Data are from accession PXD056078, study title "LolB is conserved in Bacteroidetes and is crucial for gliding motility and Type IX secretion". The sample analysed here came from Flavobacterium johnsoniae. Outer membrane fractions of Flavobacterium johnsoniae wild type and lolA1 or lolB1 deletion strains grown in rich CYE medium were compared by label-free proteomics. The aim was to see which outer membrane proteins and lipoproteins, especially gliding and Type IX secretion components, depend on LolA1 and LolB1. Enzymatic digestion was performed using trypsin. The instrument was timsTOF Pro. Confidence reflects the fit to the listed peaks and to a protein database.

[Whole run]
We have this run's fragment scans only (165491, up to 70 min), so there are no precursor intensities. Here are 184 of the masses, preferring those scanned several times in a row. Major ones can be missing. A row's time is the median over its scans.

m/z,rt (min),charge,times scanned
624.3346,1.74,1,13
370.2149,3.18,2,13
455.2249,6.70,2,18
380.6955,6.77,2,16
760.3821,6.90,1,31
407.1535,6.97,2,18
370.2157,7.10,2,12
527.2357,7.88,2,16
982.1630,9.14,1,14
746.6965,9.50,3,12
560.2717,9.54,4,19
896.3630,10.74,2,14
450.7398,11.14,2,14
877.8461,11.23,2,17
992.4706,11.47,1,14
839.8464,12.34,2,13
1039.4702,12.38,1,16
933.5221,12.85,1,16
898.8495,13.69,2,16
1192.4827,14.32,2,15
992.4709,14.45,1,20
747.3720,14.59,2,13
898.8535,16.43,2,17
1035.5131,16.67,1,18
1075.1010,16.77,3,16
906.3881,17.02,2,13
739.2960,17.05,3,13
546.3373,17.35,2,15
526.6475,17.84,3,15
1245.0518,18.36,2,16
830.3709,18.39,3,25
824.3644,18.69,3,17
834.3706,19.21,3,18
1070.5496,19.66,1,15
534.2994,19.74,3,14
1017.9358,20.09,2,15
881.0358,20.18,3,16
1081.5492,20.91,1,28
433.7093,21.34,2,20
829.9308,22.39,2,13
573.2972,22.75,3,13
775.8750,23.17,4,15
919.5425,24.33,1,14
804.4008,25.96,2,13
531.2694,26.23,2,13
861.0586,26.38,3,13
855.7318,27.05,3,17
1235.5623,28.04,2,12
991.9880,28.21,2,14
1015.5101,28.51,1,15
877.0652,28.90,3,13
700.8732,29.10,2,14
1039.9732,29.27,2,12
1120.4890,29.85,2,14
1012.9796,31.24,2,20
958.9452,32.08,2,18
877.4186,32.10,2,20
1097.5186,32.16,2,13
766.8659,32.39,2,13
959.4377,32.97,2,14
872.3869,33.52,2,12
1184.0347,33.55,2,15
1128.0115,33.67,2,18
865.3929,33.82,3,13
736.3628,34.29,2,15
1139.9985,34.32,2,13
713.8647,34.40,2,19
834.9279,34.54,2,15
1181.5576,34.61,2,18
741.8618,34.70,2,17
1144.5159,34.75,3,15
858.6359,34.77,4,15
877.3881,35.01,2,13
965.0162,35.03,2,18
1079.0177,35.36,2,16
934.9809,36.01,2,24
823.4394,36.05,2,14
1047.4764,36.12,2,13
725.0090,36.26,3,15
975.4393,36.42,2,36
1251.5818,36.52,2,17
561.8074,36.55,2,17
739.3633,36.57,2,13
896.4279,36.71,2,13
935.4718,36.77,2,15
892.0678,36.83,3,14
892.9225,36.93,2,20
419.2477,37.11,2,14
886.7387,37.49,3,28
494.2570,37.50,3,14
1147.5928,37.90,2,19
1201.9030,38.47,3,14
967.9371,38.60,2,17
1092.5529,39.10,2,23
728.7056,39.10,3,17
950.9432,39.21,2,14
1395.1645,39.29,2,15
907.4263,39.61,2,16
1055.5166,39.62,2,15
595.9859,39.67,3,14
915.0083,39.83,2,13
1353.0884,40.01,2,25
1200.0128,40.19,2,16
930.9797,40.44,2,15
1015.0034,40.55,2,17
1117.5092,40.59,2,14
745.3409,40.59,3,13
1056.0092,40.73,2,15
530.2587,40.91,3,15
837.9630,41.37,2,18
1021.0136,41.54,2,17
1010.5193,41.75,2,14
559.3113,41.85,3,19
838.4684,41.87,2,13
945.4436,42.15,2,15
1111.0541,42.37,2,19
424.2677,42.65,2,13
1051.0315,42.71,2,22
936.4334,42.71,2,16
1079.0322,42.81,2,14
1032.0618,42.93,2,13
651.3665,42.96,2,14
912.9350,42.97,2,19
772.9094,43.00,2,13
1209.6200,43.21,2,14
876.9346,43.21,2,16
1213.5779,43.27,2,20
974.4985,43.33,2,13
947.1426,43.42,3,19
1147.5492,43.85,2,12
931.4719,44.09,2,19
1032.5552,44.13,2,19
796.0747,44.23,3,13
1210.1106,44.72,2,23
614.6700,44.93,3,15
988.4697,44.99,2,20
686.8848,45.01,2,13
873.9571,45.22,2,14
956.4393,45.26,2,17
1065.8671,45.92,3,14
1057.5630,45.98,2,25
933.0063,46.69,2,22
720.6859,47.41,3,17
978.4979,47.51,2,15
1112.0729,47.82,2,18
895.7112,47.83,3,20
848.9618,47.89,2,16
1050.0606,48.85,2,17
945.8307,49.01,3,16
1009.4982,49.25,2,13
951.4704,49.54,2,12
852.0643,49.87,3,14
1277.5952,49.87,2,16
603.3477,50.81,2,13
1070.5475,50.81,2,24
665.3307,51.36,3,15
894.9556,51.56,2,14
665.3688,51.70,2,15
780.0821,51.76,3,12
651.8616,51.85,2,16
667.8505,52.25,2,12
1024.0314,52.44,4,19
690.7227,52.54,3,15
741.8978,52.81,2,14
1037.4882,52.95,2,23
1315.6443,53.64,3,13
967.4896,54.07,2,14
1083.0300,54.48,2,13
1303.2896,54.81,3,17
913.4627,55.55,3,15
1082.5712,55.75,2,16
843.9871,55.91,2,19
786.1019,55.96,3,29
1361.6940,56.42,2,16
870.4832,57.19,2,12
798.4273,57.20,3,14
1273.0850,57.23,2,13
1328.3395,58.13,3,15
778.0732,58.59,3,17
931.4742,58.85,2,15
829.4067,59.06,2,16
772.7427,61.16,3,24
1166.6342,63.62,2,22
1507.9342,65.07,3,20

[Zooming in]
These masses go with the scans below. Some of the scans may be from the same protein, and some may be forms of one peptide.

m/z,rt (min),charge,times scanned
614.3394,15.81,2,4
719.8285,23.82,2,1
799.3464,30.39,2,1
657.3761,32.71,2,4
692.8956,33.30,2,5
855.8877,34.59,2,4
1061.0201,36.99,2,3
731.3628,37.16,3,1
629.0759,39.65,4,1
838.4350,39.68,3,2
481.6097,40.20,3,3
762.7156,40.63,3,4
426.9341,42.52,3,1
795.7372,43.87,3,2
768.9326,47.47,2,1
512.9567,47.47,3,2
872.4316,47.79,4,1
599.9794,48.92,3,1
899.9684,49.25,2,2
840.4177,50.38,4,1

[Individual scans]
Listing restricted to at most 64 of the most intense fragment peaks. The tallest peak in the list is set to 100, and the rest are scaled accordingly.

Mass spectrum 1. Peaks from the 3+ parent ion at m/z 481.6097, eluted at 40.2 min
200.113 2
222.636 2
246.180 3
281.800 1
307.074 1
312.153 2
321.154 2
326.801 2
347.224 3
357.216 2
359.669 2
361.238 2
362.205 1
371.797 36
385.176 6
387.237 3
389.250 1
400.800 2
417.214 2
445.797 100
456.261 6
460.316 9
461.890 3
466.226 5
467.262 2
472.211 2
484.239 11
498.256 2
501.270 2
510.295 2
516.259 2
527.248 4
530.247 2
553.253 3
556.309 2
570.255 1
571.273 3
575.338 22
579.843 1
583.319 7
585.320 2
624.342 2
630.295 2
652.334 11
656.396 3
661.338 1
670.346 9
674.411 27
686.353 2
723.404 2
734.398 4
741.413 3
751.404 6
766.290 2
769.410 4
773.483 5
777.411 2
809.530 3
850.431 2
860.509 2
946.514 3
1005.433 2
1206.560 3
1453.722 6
Labelled peaks: y2 = 246.180, y3 = 347.224, y4 = 460.316, y5 = 575.338, y6 = 674.411, y7 = 773.483, y7++ = 387.237, y8 = 860.509, b5 = 484.239, b6 = 583.319, b7 = 670.346, b8 = 769.410, y6-H2O = 656.396, b5-H2O = 466.226, b7-H2O = 652.334, b8-H2O = 751.404, a8 = 741.413, internal PTADVS = 571.273
Sequence: VPTADVSVVDLTVK
ID confidence: almost certain, 99%

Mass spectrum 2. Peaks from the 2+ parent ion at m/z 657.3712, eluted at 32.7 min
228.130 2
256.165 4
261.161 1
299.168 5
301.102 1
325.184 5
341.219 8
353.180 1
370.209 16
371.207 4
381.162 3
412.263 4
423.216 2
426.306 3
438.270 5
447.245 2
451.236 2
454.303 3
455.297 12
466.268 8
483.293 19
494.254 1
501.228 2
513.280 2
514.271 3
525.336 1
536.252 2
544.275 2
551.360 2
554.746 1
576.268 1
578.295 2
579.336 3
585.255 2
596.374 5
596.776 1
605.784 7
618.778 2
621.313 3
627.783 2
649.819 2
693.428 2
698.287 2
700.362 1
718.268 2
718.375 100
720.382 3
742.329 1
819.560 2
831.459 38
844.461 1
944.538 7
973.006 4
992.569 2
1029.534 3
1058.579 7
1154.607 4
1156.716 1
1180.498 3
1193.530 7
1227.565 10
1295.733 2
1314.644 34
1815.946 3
Labelled peaks: y7 = 621.313, y8 = 718.375, y9 = 831.459, y10 = 944.538, y11 = 1058.579, b3 = 256.165, b4 = 370.209, b5 = 483.293, b6 = 596.374, b7 = 693.428, y8-H2O = 700.362, b4-NH3 = 353.180, b5-NH3 = 466.268, a5 = 455.297, internal AIN = 299.168, internal INI = 341.219, internal NIIP = 438.270, internal INII = 454.303, internal PSSTGA = 501.228
Sequence: AAINIIPSSTGAAK
ID confidence: highly likely, 90%

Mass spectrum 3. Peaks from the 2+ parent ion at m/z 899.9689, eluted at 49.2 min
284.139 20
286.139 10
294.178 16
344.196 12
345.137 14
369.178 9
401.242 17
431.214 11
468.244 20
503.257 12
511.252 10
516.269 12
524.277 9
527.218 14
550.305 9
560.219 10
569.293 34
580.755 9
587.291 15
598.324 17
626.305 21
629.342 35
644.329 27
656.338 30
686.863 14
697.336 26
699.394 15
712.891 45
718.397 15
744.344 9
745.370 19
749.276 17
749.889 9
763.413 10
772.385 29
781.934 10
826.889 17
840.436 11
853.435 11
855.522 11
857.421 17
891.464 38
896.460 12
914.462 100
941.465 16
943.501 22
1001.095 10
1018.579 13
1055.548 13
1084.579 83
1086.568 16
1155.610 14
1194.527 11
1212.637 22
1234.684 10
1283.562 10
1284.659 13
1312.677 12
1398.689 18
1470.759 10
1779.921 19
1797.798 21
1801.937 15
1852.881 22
Labelled peaks: y2 = 294.178, y6 = 744.344, y8 = 914.462, y10 = 1084.579, y11 = 1155.610, y12 = 1212.637, y14 = 1398.689, b4 = 401.242, b5 = 516.269, b7 = 644.329, b9 = 772.385, y4-H2O = 524.277, y8-H2O = 896.460, y17-H2O++ = 840.436, b6-H2O = 569.293, b7-H2O = 626.305, precursor-NH3++ = 891.464, internal VDA = 286.139
Sequence: TSIVDAGAGIGLN(deam)STFFK
ID confidence: almost certain, 98%

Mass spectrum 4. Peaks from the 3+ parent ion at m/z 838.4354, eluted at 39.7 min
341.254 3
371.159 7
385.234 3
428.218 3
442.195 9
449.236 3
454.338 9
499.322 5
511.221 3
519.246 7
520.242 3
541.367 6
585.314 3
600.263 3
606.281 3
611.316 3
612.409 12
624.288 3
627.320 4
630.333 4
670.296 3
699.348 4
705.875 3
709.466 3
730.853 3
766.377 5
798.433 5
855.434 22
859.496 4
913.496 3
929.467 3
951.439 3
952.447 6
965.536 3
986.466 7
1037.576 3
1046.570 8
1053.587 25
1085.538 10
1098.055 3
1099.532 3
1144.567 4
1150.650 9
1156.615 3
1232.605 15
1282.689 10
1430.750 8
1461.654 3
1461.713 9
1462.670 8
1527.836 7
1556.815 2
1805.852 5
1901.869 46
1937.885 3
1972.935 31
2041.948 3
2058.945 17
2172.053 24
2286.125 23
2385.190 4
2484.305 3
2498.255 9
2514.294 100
Labelled peaks: y6 = 699.348, y8 = 855.434, y8++ = 428.218, y9 = 986.466, y10 = 1085.538, y11 = 1232.605, y13++ = 730.853, y14++ = 766.377, y18 = 1901.869, y18++ = 951.439, y19 = 1972.935, y22 = 2286.125, y23 = 2385.190, b3 = 341.254, b4 = 454.338, b5 = 541.367, b6 = 612.409, b7 = 709.466, b11 = 1053.587, b12 = 1150.650, b15 = 1527.836, b21++ = 1098.055, y20-H2O = 2041.948, b10-NH3 = 965.536, b14-H2O++ = 705.875, internal PSADA = 442.195, internal PMFVM = 606.281
Sequence: KVIISAPSADAPMFVMGVNHETAK
ID confidence: almost certain, 99%

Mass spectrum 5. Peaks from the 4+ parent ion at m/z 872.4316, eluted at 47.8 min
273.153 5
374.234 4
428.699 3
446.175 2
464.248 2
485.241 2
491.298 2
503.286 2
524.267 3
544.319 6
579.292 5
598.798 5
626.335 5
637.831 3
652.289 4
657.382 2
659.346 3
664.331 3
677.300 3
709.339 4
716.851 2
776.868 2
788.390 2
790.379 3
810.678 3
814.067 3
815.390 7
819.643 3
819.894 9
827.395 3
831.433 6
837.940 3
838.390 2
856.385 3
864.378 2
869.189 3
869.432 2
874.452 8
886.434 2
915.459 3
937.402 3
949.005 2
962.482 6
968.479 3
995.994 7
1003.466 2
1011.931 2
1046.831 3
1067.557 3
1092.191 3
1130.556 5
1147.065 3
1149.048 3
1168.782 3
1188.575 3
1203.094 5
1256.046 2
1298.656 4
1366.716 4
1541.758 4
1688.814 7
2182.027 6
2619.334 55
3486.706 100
Labelled peaks: y5 = 544.319, y6 = 659.346, y8 = 831.433, y9 = 962.482, y16 = 1688.814, y30+++ = 1092.191, b5 = 579.292, b8 = 968.479, b9 = 1067.557, b10++ = 598.798, b12 = 1366.716, b6-NH3 = 709.339, precursor = 3486.706
Sequence: VIHDNFEIVEGLMTTVHATTSTQMTADGPSRK
ID confidence: highly likely, 90%

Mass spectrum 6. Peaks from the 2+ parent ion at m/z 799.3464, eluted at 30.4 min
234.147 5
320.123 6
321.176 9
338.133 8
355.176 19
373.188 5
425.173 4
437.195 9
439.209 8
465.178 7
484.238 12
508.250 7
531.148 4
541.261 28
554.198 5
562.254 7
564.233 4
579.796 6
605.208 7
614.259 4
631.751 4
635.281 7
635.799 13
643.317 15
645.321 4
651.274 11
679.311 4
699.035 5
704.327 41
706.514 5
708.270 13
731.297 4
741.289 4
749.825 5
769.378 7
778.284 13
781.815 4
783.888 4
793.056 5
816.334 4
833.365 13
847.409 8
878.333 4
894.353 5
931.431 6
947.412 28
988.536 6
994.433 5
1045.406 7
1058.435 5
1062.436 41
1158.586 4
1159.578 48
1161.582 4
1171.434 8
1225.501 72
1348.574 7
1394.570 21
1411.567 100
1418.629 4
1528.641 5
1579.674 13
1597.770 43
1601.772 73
Labelled peaks: y2 = 234.147, y3 = 321.176, y4 = 484.238, y5 = 541.261, y6 = 704.327, y7 = 833.365, y8 = 947.412, y9 = 1062.436, y10 = 1225.501, y11 = 1411.567, b3 = 373.188, b5 = 651.274, b7 = 894.353, y7-NH3 = 816.334, y9-NH3 = 1045.406, y11-NH3 = 1394.570, y12-NH3++ = 741.289, b3-H2O = 355.176, internal YSS-H2O = 320.123, internal YSS = 338.133, internal WYD = 465.178
Sequence: VSWYDNEYGYSSK
ID confidence: almost certain, 99%

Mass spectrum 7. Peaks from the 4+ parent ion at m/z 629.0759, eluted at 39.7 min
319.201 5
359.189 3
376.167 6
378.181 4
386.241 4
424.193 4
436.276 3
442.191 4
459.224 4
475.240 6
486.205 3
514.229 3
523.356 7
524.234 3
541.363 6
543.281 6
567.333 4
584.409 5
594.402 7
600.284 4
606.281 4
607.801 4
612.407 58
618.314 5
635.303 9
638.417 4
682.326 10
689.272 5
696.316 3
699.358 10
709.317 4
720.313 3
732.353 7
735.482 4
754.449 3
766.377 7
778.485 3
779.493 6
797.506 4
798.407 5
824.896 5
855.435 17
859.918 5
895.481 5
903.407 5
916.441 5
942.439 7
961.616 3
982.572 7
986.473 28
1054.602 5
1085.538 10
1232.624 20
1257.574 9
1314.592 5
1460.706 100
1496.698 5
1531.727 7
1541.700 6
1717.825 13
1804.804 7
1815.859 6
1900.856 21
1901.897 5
Same neutral mass as scan 4, in a different charge state and at about the same time. The peaks in common include scan 4's b5, b6, y8, y9, y10, y11, y14++ and y18.
Labelled peaks: y3 = 319.201, y7 = 798.407, y8 = 855.435, y9 = 986.473, y10 = 1085.538, y10++ = 543.281, y11 = 1232.624, y12++ = 682.326, y13 = 1460.706, y14 = 1531.727, y14++ = 766.377, y16 = 1717.825, y17 = 1804.804, y18 = 1901.897, b5 = 541.363, b6 = 612.407, b10 = 982.572, y11-H2O++ = 607.801, y18-H2O++ = 942.439, b5-H2O = 523.356, b6-H2O = 594.402, b8-H2O = 778.485, internal PMF = 376.167, internal PSADA = 442.191, internal PMFV = 475.240, internal PMFVM = 606.281
Sequence: KVIISAPSADAPMFVMGVNHETAK
ID confidence: almost certain, 99%

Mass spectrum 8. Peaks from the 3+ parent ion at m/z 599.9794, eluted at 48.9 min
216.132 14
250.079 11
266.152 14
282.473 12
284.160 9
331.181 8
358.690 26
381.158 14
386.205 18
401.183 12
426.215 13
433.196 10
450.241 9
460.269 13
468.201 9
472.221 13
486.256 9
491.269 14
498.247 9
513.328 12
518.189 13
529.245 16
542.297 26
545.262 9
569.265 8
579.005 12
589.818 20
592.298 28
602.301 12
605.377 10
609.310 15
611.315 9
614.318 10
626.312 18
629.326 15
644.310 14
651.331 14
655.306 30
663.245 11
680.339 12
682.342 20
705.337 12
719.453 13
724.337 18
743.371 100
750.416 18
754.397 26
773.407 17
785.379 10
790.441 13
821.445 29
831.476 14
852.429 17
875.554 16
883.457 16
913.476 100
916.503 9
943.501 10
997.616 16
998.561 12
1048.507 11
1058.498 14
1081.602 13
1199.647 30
Labelled peaks: y4 = 542.297, y5 = 629.326, y6 = 743.371, y8 = 913.476, y5-H2O = 611.315, b3-H2O = 284.160, b5-H2O = 498.247, b7-H2O = 626.312
Sequence: TSIVDAGAGIGLNSTFFK
ID confidence: about even, 60%

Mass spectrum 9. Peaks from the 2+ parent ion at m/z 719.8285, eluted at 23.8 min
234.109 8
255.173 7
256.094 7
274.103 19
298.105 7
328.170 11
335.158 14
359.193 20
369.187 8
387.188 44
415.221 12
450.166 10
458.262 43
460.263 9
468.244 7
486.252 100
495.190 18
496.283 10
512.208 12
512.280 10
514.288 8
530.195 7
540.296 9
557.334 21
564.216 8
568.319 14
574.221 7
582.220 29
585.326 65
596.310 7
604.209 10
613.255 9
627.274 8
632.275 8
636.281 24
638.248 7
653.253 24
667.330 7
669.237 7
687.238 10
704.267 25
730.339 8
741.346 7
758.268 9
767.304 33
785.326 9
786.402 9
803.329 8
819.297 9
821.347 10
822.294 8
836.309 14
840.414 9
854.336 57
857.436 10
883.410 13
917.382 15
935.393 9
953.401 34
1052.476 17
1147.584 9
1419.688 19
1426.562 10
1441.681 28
Labelled peaks: y2 = 234.109, y3 = 335.158, y4 = 495.190, y5 = 582.220, y6 = 653.253, y7 = 767.304, y8 = 854.336, y9 = 953.401, y10 = 1052.476, b3 = 274.103, b4 = 387.188, b5 = 486.252, b6 = 585.326, b8 = 786.402, b9 = 857.436, y5-H2O = 564.216, y8-H2O = 836.309, y9-H2O = 935.393, b3-H2O = 256.094, b5-H2O = 468.244, b9-NH3 = 840.414, a4 = 359.193, a5 = 458.262, a6 = 557.334, internal SDLV = 415.221, internal SC(cam)TT = 450.166
Sequence: ASDLVVSNASC(cam)TTN
ID confidence: almost certain, 99%

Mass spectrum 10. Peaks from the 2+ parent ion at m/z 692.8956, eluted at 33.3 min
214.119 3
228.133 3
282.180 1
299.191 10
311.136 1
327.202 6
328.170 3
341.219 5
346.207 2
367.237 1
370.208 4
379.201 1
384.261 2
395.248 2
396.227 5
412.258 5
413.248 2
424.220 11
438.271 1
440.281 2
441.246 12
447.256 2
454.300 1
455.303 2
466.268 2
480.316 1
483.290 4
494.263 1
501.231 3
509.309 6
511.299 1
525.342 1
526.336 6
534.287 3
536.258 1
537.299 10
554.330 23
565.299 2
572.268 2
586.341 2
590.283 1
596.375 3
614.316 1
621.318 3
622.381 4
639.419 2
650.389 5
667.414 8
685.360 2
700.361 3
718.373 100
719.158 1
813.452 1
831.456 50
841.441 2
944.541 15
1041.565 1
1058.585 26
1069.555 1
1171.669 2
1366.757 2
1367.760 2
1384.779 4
Compared with scan 2, this peptide measures about 71.05 Da heavier. Recurring here: that scan's y7, y8, y9, y10 and y11. Moved by the same mass: scan 2's b4 to 441.246 (b5 here), b5 to 554.330 (b6 here), b6 to 667.414 (b7 here).
Labelled peaks: y4 = 346.207, y5 = 447.256, y6 = 534.287, y7 = 621.318, y8 = 718.373, y9 = 831.456, y10 = 944.541, y11 = 1058.585, y12 = 1171.669, y12++ = 586.341, b3 = 214.119, b4 = 327.202, b5 = 441.246, b6 = 554.330, b7 = 667.414, y8-H2O = 700.361, y9-H2O = 813.452, y11-NH3 = 1041.565, b5-NH3 = 424.220, b6-NH3 = 537.299, b7-NH3 = 650.389, a5 = 413.248, a6 = 526.336, a7 = 639.419, precursor = 1384.779, internal IN = 228.133, internal INI = 341.219, internal AAIN = 370.208, internal AINI = 412.258, internal NIIP = 438.271, internal INII = 454.300, internal PSSTGA = 501.231
Sequence: AAAINIIPSSTGAAK
ID confidence: almost certain, 99%

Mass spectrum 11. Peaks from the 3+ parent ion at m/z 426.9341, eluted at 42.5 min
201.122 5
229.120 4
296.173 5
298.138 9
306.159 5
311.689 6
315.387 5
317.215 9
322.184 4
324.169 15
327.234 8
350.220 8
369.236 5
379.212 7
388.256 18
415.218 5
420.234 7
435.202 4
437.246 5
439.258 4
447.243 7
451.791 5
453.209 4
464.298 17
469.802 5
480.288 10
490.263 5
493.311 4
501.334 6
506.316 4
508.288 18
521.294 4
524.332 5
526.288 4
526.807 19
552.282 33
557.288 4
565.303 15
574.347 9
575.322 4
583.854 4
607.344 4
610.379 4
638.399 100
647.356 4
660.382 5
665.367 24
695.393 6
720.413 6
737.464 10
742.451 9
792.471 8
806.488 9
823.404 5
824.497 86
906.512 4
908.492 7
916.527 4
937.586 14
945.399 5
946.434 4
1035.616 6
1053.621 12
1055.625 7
Labelled peaks: y3 = 317.215, y4 = 388.256, y5 = 501.334, y6 = 638.399, y7 = 737.464, y7++ = 369.236, y8 = 824.497, y9 = 937.586, y10++ = 526.807, y8-H2O = 806.488, y11-H2O++ = 574.347, internal LS = 201.122, internal ID = 229.120, internal HIA = 322.184, internal VHI = 350.220, internal DLSV = 415.218, internal LSVH = 437.246
Sequence: LIDLSVHIAGLK
ID confidence: almost certain, 99%

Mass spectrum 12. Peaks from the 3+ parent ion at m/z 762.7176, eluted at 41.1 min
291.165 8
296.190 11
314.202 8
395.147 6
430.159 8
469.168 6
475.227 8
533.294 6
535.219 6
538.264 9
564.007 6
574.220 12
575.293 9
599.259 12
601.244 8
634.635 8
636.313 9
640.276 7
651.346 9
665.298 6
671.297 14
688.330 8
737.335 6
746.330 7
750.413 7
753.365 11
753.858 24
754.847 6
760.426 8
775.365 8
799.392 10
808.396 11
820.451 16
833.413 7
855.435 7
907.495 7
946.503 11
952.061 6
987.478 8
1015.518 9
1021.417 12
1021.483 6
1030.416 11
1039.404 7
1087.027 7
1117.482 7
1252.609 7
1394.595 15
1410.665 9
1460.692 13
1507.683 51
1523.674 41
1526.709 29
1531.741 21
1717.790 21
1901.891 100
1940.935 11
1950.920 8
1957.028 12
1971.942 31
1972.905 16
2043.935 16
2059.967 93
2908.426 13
Relative to scan 7, the neutral mass is about 227.14 Da lighter. Shared peaks include that scan's y8, y13, y14, y16 and y18.
Labelled peaks: y8 = 855.435, y13 = 1460.692, y14 = 1531.741, y16 = 1717.790, y18 = 1901.891, y19 = 1972.905, y20 = 2059.967, y21++ = 1087.027, b3 = 314.202, y20-H2O++ = 1021.483, b19-NH3 = 1950.920
Sequence: IISAPSADAPMFVMGVNHETAK
ID confidence: about even, 60%

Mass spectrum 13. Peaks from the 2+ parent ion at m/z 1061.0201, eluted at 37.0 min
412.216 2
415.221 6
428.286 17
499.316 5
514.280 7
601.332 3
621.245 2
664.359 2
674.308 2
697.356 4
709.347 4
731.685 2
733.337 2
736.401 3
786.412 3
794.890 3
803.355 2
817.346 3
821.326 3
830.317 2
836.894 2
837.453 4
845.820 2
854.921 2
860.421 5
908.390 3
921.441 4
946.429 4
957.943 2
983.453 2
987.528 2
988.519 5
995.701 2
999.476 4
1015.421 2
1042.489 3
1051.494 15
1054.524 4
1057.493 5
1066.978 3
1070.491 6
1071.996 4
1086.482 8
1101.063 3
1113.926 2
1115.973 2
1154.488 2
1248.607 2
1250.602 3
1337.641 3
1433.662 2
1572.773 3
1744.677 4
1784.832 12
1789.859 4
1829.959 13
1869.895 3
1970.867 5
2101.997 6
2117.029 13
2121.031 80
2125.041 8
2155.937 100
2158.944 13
Labelled peaks: y4 = 428.286, y5 = 499.316, y9 = 987.528, y11 = 1248.607, b4 = 415.221, b5 = 514.280, b8 = 786.412, b7-H2O = 697.356, precursor = 2121.031
Sequence: SDLVVSNASC(cam)TTNC(cam)LAPLAK
ID confidence: highly likely, 90%

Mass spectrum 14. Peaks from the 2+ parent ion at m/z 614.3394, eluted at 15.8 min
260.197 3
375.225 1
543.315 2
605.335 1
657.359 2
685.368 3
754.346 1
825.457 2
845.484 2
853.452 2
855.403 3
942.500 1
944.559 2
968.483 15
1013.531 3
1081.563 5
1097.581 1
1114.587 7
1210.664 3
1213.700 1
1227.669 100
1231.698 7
Labelled peaks: y2 = 260.197, y3 = 375.225, y5 = 543.315, y6 = 657.359, y8 = 942.500, y9 = 1013.531, y10 = 1114.587, b6 = 685.368, b8 = 853.452, b9 = 968.483, b10 = 1081.563, a8 = 825.457, precursor-H2O++ = 605.335, precursor = 1227.669
Sequence: ITAERNPADLK
ID confidence: almost certain, 99%

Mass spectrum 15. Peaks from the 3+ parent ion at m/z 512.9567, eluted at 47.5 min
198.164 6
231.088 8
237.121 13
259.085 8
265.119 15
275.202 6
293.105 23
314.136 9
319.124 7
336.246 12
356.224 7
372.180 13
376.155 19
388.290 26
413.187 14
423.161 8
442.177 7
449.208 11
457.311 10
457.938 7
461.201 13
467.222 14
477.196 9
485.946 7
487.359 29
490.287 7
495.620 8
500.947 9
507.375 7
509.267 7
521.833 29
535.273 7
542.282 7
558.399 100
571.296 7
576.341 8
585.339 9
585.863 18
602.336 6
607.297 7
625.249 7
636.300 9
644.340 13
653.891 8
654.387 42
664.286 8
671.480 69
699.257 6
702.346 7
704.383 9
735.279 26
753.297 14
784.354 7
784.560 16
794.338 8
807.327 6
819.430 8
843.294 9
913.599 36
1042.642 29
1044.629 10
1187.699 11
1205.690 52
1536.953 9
Labelled peaks: y3 = 388.290, y4 = 487.359, y5 = 558.399, y6 = 671.480, y6++ = 336.246, y7 = 784.560, y8 = 913.599, y8++ = 457.311, y9 = 1042.642, y9++ = 521.833, y10 = 1205.690, y11++ = 653.891, b6 = 753.297, y10-H2O = 1187.699, b3-H2O = 314.136, b4-H2O = 477.196, b6-H2O = 735.279, internal TY-CO = 237.121, internal TY = 265.119
Sequence: ETTYEEILAVLKK
ID confidence: almost certain, 99%

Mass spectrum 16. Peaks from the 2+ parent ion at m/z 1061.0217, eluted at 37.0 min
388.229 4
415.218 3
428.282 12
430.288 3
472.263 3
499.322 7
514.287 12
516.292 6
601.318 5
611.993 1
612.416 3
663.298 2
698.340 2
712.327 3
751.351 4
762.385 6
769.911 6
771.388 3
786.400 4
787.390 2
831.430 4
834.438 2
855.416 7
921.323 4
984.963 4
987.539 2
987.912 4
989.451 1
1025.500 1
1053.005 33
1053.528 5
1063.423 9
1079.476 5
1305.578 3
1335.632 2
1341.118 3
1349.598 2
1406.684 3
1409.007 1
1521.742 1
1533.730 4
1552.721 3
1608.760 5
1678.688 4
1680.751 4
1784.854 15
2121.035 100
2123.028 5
Same precursor as scan 13 and at about the same time. Recurring here: that scan's b4, b5, b8, y4, y5 and y9.
Labelled peaks: y4 = 428.282, y5 = 499.322, y6 = 612.416, y9 = 987.539, y12 = 1335.632, y13 = 1406.684, b4 = 415.218, b5 = 514.287, b6 = 601.318, b8 = 786.400, b13 = 1349.598, b7-NH3 = 698.340, b9-H2O = 855.416, precursor = 2121.035
Sequence: SDLVVSNASC(cam)TTNC(cam)LAPLAK
ID confidence: almost certain, 99%

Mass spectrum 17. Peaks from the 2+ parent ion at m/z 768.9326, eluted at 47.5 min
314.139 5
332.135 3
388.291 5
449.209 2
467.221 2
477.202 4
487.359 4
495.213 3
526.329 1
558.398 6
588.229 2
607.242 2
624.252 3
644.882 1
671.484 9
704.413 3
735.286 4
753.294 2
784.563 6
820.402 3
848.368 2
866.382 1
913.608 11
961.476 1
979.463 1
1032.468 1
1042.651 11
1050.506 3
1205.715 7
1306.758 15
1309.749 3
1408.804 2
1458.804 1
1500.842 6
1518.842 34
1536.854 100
Same neutral mass as scan 15, at another charge and at about the same time. The peaks in common include scan 15's y3, y4, y5, y6, y7, y8, y9 and y10.
Labelled peaks: y3 = 388.291, y4 = 487.359, y5 = 558.398, y6 = 671.484, y7 = 784.563, y8 = 913.608, y9 = 1042.651, y10 = 1205.715, y11 = 1306.758, y12++ = 704.413, b4 = 495.213, b5 = 624.252, b6 = 753.294, b7 = 866.382, b8 = 979.463, b9 = 1050.506, y11-H2O++ = 644.882, b3-H2O = 314.139, b4-H2O = 477.202, b6-H2O = 735.286, b7-H2O = 848.368, precursor = 1536.854
Sequence: ETTYEEILAVLKK
ID confidence: almost certain, 99%

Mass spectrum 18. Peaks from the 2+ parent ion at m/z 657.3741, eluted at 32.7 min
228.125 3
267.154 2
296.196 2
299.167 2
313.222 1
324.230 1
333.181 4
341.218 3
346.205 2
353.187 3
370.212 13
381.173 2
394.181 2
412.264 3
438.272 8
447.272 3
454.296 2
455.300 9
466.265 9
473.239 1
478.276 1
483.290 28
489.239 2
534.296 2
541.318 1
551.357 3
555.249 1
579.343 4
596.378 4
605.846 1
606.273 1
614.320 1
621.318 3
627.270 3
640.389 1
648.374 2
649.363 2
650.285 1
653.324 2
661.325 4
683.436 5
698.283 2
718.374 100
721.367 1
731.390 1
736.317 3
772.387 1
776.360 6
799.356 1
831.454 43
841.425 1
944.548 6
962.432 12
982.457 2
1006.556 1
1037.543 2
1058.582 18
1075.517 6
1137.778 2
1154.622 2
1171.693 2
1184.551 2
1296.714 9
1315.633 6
The same precursor as scan 2 and at about the same time. Shared peaks include that scan's b4, b5, b6, y7, y8, y9, y10 and y11.
Labelled peaks: y4 = 346.205, y6 = 534.296, y7 = 621.318, y8 = 718.374, y9 = 831.454, y10 = 944.548, y11 = 1058.582, b4 = 370.212, b5 = 483.290, b6 = 596.378, y12-NH3 = 1154.622, b4-NH3 = 353.187, b5-NH3 = 466.265, b6-NH3 = 579.343, a5 = 455.300, precursor-H2O++ = 648.374, internal IIP = 324.230, internal INI = 341.218, internal NIIP = 438.272
Sequence: AAINIIPSSTGAAK
ID confidence: almost certain, 99%

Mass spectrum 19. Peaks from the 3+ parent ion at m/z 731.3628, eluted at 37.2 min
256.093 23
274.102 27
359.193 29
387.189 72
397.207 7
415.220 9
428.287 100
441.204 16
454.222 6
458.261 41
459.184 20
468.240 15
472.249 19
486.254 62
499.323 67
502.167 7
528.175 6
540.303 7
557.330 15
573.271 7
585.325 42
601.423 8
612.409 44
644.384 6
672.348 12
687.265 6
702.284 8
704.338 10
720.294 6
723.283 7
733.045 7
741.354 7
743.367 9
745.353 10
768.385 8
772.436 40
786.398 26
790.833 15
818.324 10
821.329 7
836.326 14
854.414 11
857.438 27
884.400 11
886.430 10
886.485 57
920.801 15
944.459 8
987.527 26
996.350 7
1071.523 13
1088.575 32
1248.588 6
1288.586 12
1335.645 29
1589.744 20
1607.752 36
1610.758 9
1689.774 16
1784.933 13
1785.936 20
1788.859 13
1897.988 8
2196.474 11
Relative to scan 16, the neutral mass is about 71.04 Da heavier. Recurring here: scan 16's y4, y5, y6, y9 and y12. Moved by the same mass: that scan's b4 to 486.254 (b5 here), b5 to 585.325 (b6 here), b6 to 672.348 (b7 here), b8 to 857.438 (b9 here).
Labelled peaks: y4 = 428.287, y5 = 499.323, y6 = 612.409, y7 = 772.436, y8 = 886.485, y9 = 987.527, y10 = 1088.575, y11 = 1248.588, y12 = 1335.645, y15 = 1607.752, b3 = 274.102, b4 = 387.189, b5 = 486.254, b6 = 585.325, b7 = 672.348, b8 = 786.398, b9 = 857.438, b10 = 944.459, y15-H2O = 1589.744, y16-NH3 = 1689.774, y17-NH3 = 1788.859, b3-H2O = 256.093, b5-H2O = 468.240, b8-H2O = 768.385, b13-H2O = 1288.586, a4 = 359.193, a5 = 458.261, a6 = 557.330, internal SDLV = 415.220
Sequence: ASDLVVSNASC(cam)TTNC(cam)LAPLAK
ID confidence: almost certain, 99%

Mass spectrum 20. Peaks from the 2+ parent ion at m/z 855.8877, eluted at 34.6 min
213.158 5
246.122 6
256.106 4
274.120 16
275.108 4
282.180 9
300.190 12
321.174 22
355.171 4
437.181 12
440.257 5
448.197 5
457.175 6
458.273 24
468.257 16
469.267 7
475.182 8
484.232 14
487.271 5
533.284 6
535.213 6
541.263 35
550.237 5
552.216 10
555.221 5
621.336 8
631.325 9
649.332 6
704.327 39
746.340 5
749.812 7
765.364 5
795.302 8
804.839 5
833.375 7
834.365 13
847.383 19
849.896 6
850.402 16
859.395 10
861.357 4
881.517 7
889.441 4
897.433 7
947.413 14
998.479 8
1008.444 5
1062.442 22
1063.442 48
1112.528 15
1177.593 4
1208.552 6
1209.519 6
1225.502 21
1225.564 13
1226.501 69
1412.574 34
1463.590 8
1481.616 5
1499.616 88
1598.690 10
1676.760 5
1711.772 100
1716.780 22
Relative to scan 6, the neutral mass is about 113.08 Da heavier. Shared peaks include that scan's y3, y4, y5, y6, y7, y8, y9 and y10.
Labelled peaks: y3 = 321.174, y4 = 484.232, y5 = 541.263, y6 = 704.327, y7 = 833.375, y8 = 947.413, y9 = 1062.442, y10 = 1225.502, y12++ = 749.812, b2 = 213.158, b3 = 300.190, b5 = 649.332, b3-H2O = 282.180, b4-H2O = 468.257, b5-H2O = 631.325, b6-H2O = 746.340, b10-H2O = 1209.519, a5 = 621.336, precursor-NH3++ = 847.383, internal SWY = 437.181
Sequence: LVSWYDNEYGYSSK
ID confidence: almost certain, 99%

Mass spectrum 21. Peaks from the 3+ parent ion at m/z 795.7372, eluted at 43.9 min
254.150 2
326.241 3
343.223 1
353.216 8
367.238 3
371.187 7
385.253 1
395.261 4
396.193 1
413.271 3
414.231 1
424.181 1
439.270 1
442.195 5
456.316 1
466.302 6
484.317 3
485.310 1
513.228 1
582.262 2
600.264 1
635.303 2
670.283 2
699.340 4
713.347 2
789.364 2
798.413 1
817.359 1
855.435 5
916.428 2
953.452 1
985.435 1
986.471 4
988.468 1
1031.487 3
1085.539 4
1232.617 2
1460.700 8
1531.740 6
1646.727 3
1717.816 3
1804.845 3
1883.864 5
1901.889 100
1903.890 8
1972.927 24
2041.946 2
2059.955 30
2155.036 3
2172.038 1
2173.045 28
Against scan 7, this peptide measures about 128.08 Da lighter. Recurring here: scan 7's y8, y9, y10, y11, y13, y14, y16 and y18. Moved by the same mass: scan 7's b5 to 413.271 (b4 here), b6 to 484.317 (b5 here).
Labelled peaks: y6 = 699.340, y7 = 798.413, y8 = 855.435, y9 = 986.471, y10 = 1085.539, y11 = 1232.617, y13 = 1460.700, y14 = 1531.740, y16 = 1717.816, y17 = 1804.845, y18 = 1901.889, y19 = 1972.927, y20 = 2059.955, y21 = 2173.045, b3 = 326.241, b4 = 413.271, b5 = 484.317, y18-H2O = 1883.864, y20-H2O = 2041.946, y21-H2O = 2155.036, b4-H2O = 395.261, b5-H2O = 466.302, a5 = 456.316, internal PSADA = 442.195
Sequence: VIISAPSADAPMFVMGVNHETAK
ID confidence: almost certain, 99%

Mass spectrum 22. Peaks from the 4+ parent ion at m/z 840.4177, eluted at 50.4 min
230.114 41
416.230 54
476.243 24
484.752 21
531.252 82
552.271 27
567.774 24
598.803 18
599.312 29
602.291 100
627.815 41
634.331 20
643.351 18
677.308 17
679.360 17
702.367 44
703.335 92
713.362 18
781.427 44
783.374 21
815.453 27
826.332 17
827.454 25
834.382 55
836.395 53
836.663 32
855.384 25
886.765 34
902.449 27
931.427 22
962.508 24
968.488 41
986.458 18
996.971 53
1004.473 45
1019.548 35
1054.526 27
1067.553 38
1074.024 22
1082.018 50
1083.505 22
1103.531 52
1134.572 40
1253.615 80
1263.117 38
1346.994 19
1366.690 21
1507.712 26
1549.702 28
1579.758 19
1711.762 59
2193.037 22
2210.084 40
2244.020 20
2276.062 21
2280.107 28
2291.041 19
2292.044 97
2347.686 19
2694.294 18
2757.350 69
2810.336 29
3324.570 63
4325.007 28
Against scan 5, the neutral mass is about 128.06 Da lighter. Shared peaks include that scan's b8, b9, b10++ and b12.
Labelled peaks: y4 = 416.230, y5 = 531.252, y6 = 602.291, y7 = 703.335, y8 = 834.382, y18++ = 931.427, y19++ = 996.971, y21++ = 1082.018, y22 = 2292.044, b7 = 855.384, b8 = 968.488, b8++ = 484.752, b9 = 1067.553, b10++ = 598.803, b11 = 1253.615, b12 = 1366.690, b19++ = 1054.526, b23++ = 1263.117, b25 = 2757.350, b26-H2O = 2810.336, internal TQ = 230.114
Sequence: VIHDNFEIVEGLMTTVHATTSTQMTADGPSR
ID confidence: highly likely, 90%

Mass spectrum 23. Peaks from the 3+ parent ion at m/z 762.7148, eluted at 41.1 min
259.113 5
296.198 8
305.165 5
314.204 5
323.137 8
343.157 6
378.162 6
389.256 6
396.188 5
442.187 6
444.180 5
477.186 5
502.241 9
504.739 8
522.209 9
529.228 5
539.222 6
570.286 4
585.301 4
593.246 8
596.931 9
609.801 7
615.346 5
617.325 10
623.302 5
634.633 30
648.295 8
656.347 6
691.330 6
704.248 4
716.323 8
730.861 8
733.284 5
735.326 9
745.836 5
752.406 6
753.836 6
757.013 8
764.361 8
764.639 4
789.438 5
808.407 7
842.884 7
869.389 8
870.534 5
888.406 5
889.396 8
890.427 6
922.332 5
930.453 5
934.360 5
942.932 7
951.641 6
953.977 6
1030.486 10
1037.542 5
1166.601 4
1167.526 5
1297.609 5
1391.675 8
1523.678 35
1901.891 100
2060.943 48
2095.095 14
Against scan 4, this peptide measures about 227.16 Da lighter. Recurring here: scan 4's y13++ and y18. Moved by the same mass: scan 4's b5 to 314.204 (b3 here).
Labelled peaks: y5 = 585.301, y13++ = 730.861, y18 = 1901.891, y20++ = 1030.486, b3 = 314.204, y18-NH3++ = 942.932, b3-H2O = 296.198
Sequence: IISAPSADAPMFVMGVNHETAK
ID confidence: about even, 55%

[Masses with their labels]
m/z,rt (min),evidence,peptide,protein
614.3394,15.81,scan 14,ITAERNPADLK,Glyceraldehyde-3-phosphate dehydrogenase (A0A1M6XR97)
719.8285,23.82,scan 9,ASDLVVSNASC(cam)TTN,Glyceraldehyde-3-phosphate dehydrogenase (A0A1M6XR97)
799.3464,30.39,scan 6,VSWYDNEYGYSSK,Glyceraldehyde-3-phosphate dehydrogenase (A0A1M6XR97)
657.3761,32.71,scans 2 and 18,AAINIIPSSTGAAK,Glyceraldehyde-3-phosphate dehydrogenase (A0A1M6XR97)
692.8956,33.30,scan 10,AAAINIIPSSTGAAK,Glyceraldehyde-3-phosphate dehydrogenase (A0A1M6XR97)
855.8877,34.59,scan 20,LVSWYDNEYGYSSK,Glyceraldehyde-3-phosphate dehydrogenase (A0A1M6XR97)
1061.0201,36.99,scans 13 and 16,SDLVVSNASC(cam)TTNC(cam)LAPLAK,Glyceraldehyde-3-phosphate dehydrogenase (A0A1M6XR97)
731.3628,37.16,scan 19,ASDLVVSNASC(cam)TTNC(cam)LAPLAK,Glyceraldehyde-3-phosphate dehydrogenase (A0A1M6XR97)
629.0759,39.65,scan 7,KVIISAPSADAPMFVMGVNHETAK,Glyceraldehyde-3-phosphate dehydrogenase (A0A1M6XR97)
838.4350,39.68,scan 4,KVIISAPSADAPMFVMGVNHETAK,Glyceraldehyde-3-phosphate dehydrogenase (A0A1M6XR97)
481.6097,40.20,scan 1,VPTADVSVVDLTVK,Glyceraldehyde-3-phosphate dehydrogenase (A0A1M6XR97)
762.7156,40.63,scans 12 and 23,IISAPSADAPMFVMGVNHETAK (uncertain),"Glyceraldehyde-3-phosphate dehydrogenase (A0A1M6XR97), if the peptide is right"
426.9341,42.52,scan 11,LIDLSVHIAGLK,Glyceraldehyde-3-phosphate dehydrogenase (A0A1M6XR97)
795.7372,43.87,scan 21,VIISAPSADAPMFVMGVNHETAK,Glyceraldehyde-3-phosphate dehydrogenase (A0A1M6XR97)
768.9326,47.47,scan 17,ETTYEEILAVLKK,Glyceraldehyde-3-phosphate dehydrogenase (A0A1M6XR97)
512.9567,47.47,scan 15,ETTYEEILAVLKK,Glyceraldehyde-3-phosphate dehydrogenase (A0A1M6XR97)
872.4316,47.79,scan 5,VIHDNFEIVEGLMTTVHATTSTQMTADGPSRK,Glyceraldehyde-3-phosphate dehydrogenase (A0A1M6XR97)
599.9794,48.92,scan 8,TSIVDAGAGIGLNSTFFK (uncertain),"Glyceraldehyde-3-phosphate dehydrogenase (A0A1M6XR97), if the peptide is right"
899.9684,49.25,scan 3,TSIVDAGAGIGLN(deam)STFFK,Glyceraldehyde-3-phosphate dehydrogenase (A0A1M6XR97)
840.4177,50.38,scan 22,VIHDNFEIVEGLMTTVHATTSTQMTADGPSR,Glyceraldehyde-3-phosphate dehydrogenase (A0A1M6XR97)

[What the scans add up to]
- Scans 1, 2, 3, 4, 5, 6, 7, 9, 10, 11, 13, 14, 15, 16, 17, 18, 19, 20, 21 and 22: 16 peptides of Glyceraldehyde-3-phosphate dehydrogenase (SAMN05444388_10260, A0A1M6XR97). These scans cover residues 75-85, 117-193, 200-214, 234-247, 251-263 and 291-334 of its 334 residues. Scans 8, 12 and 23 may belong here too.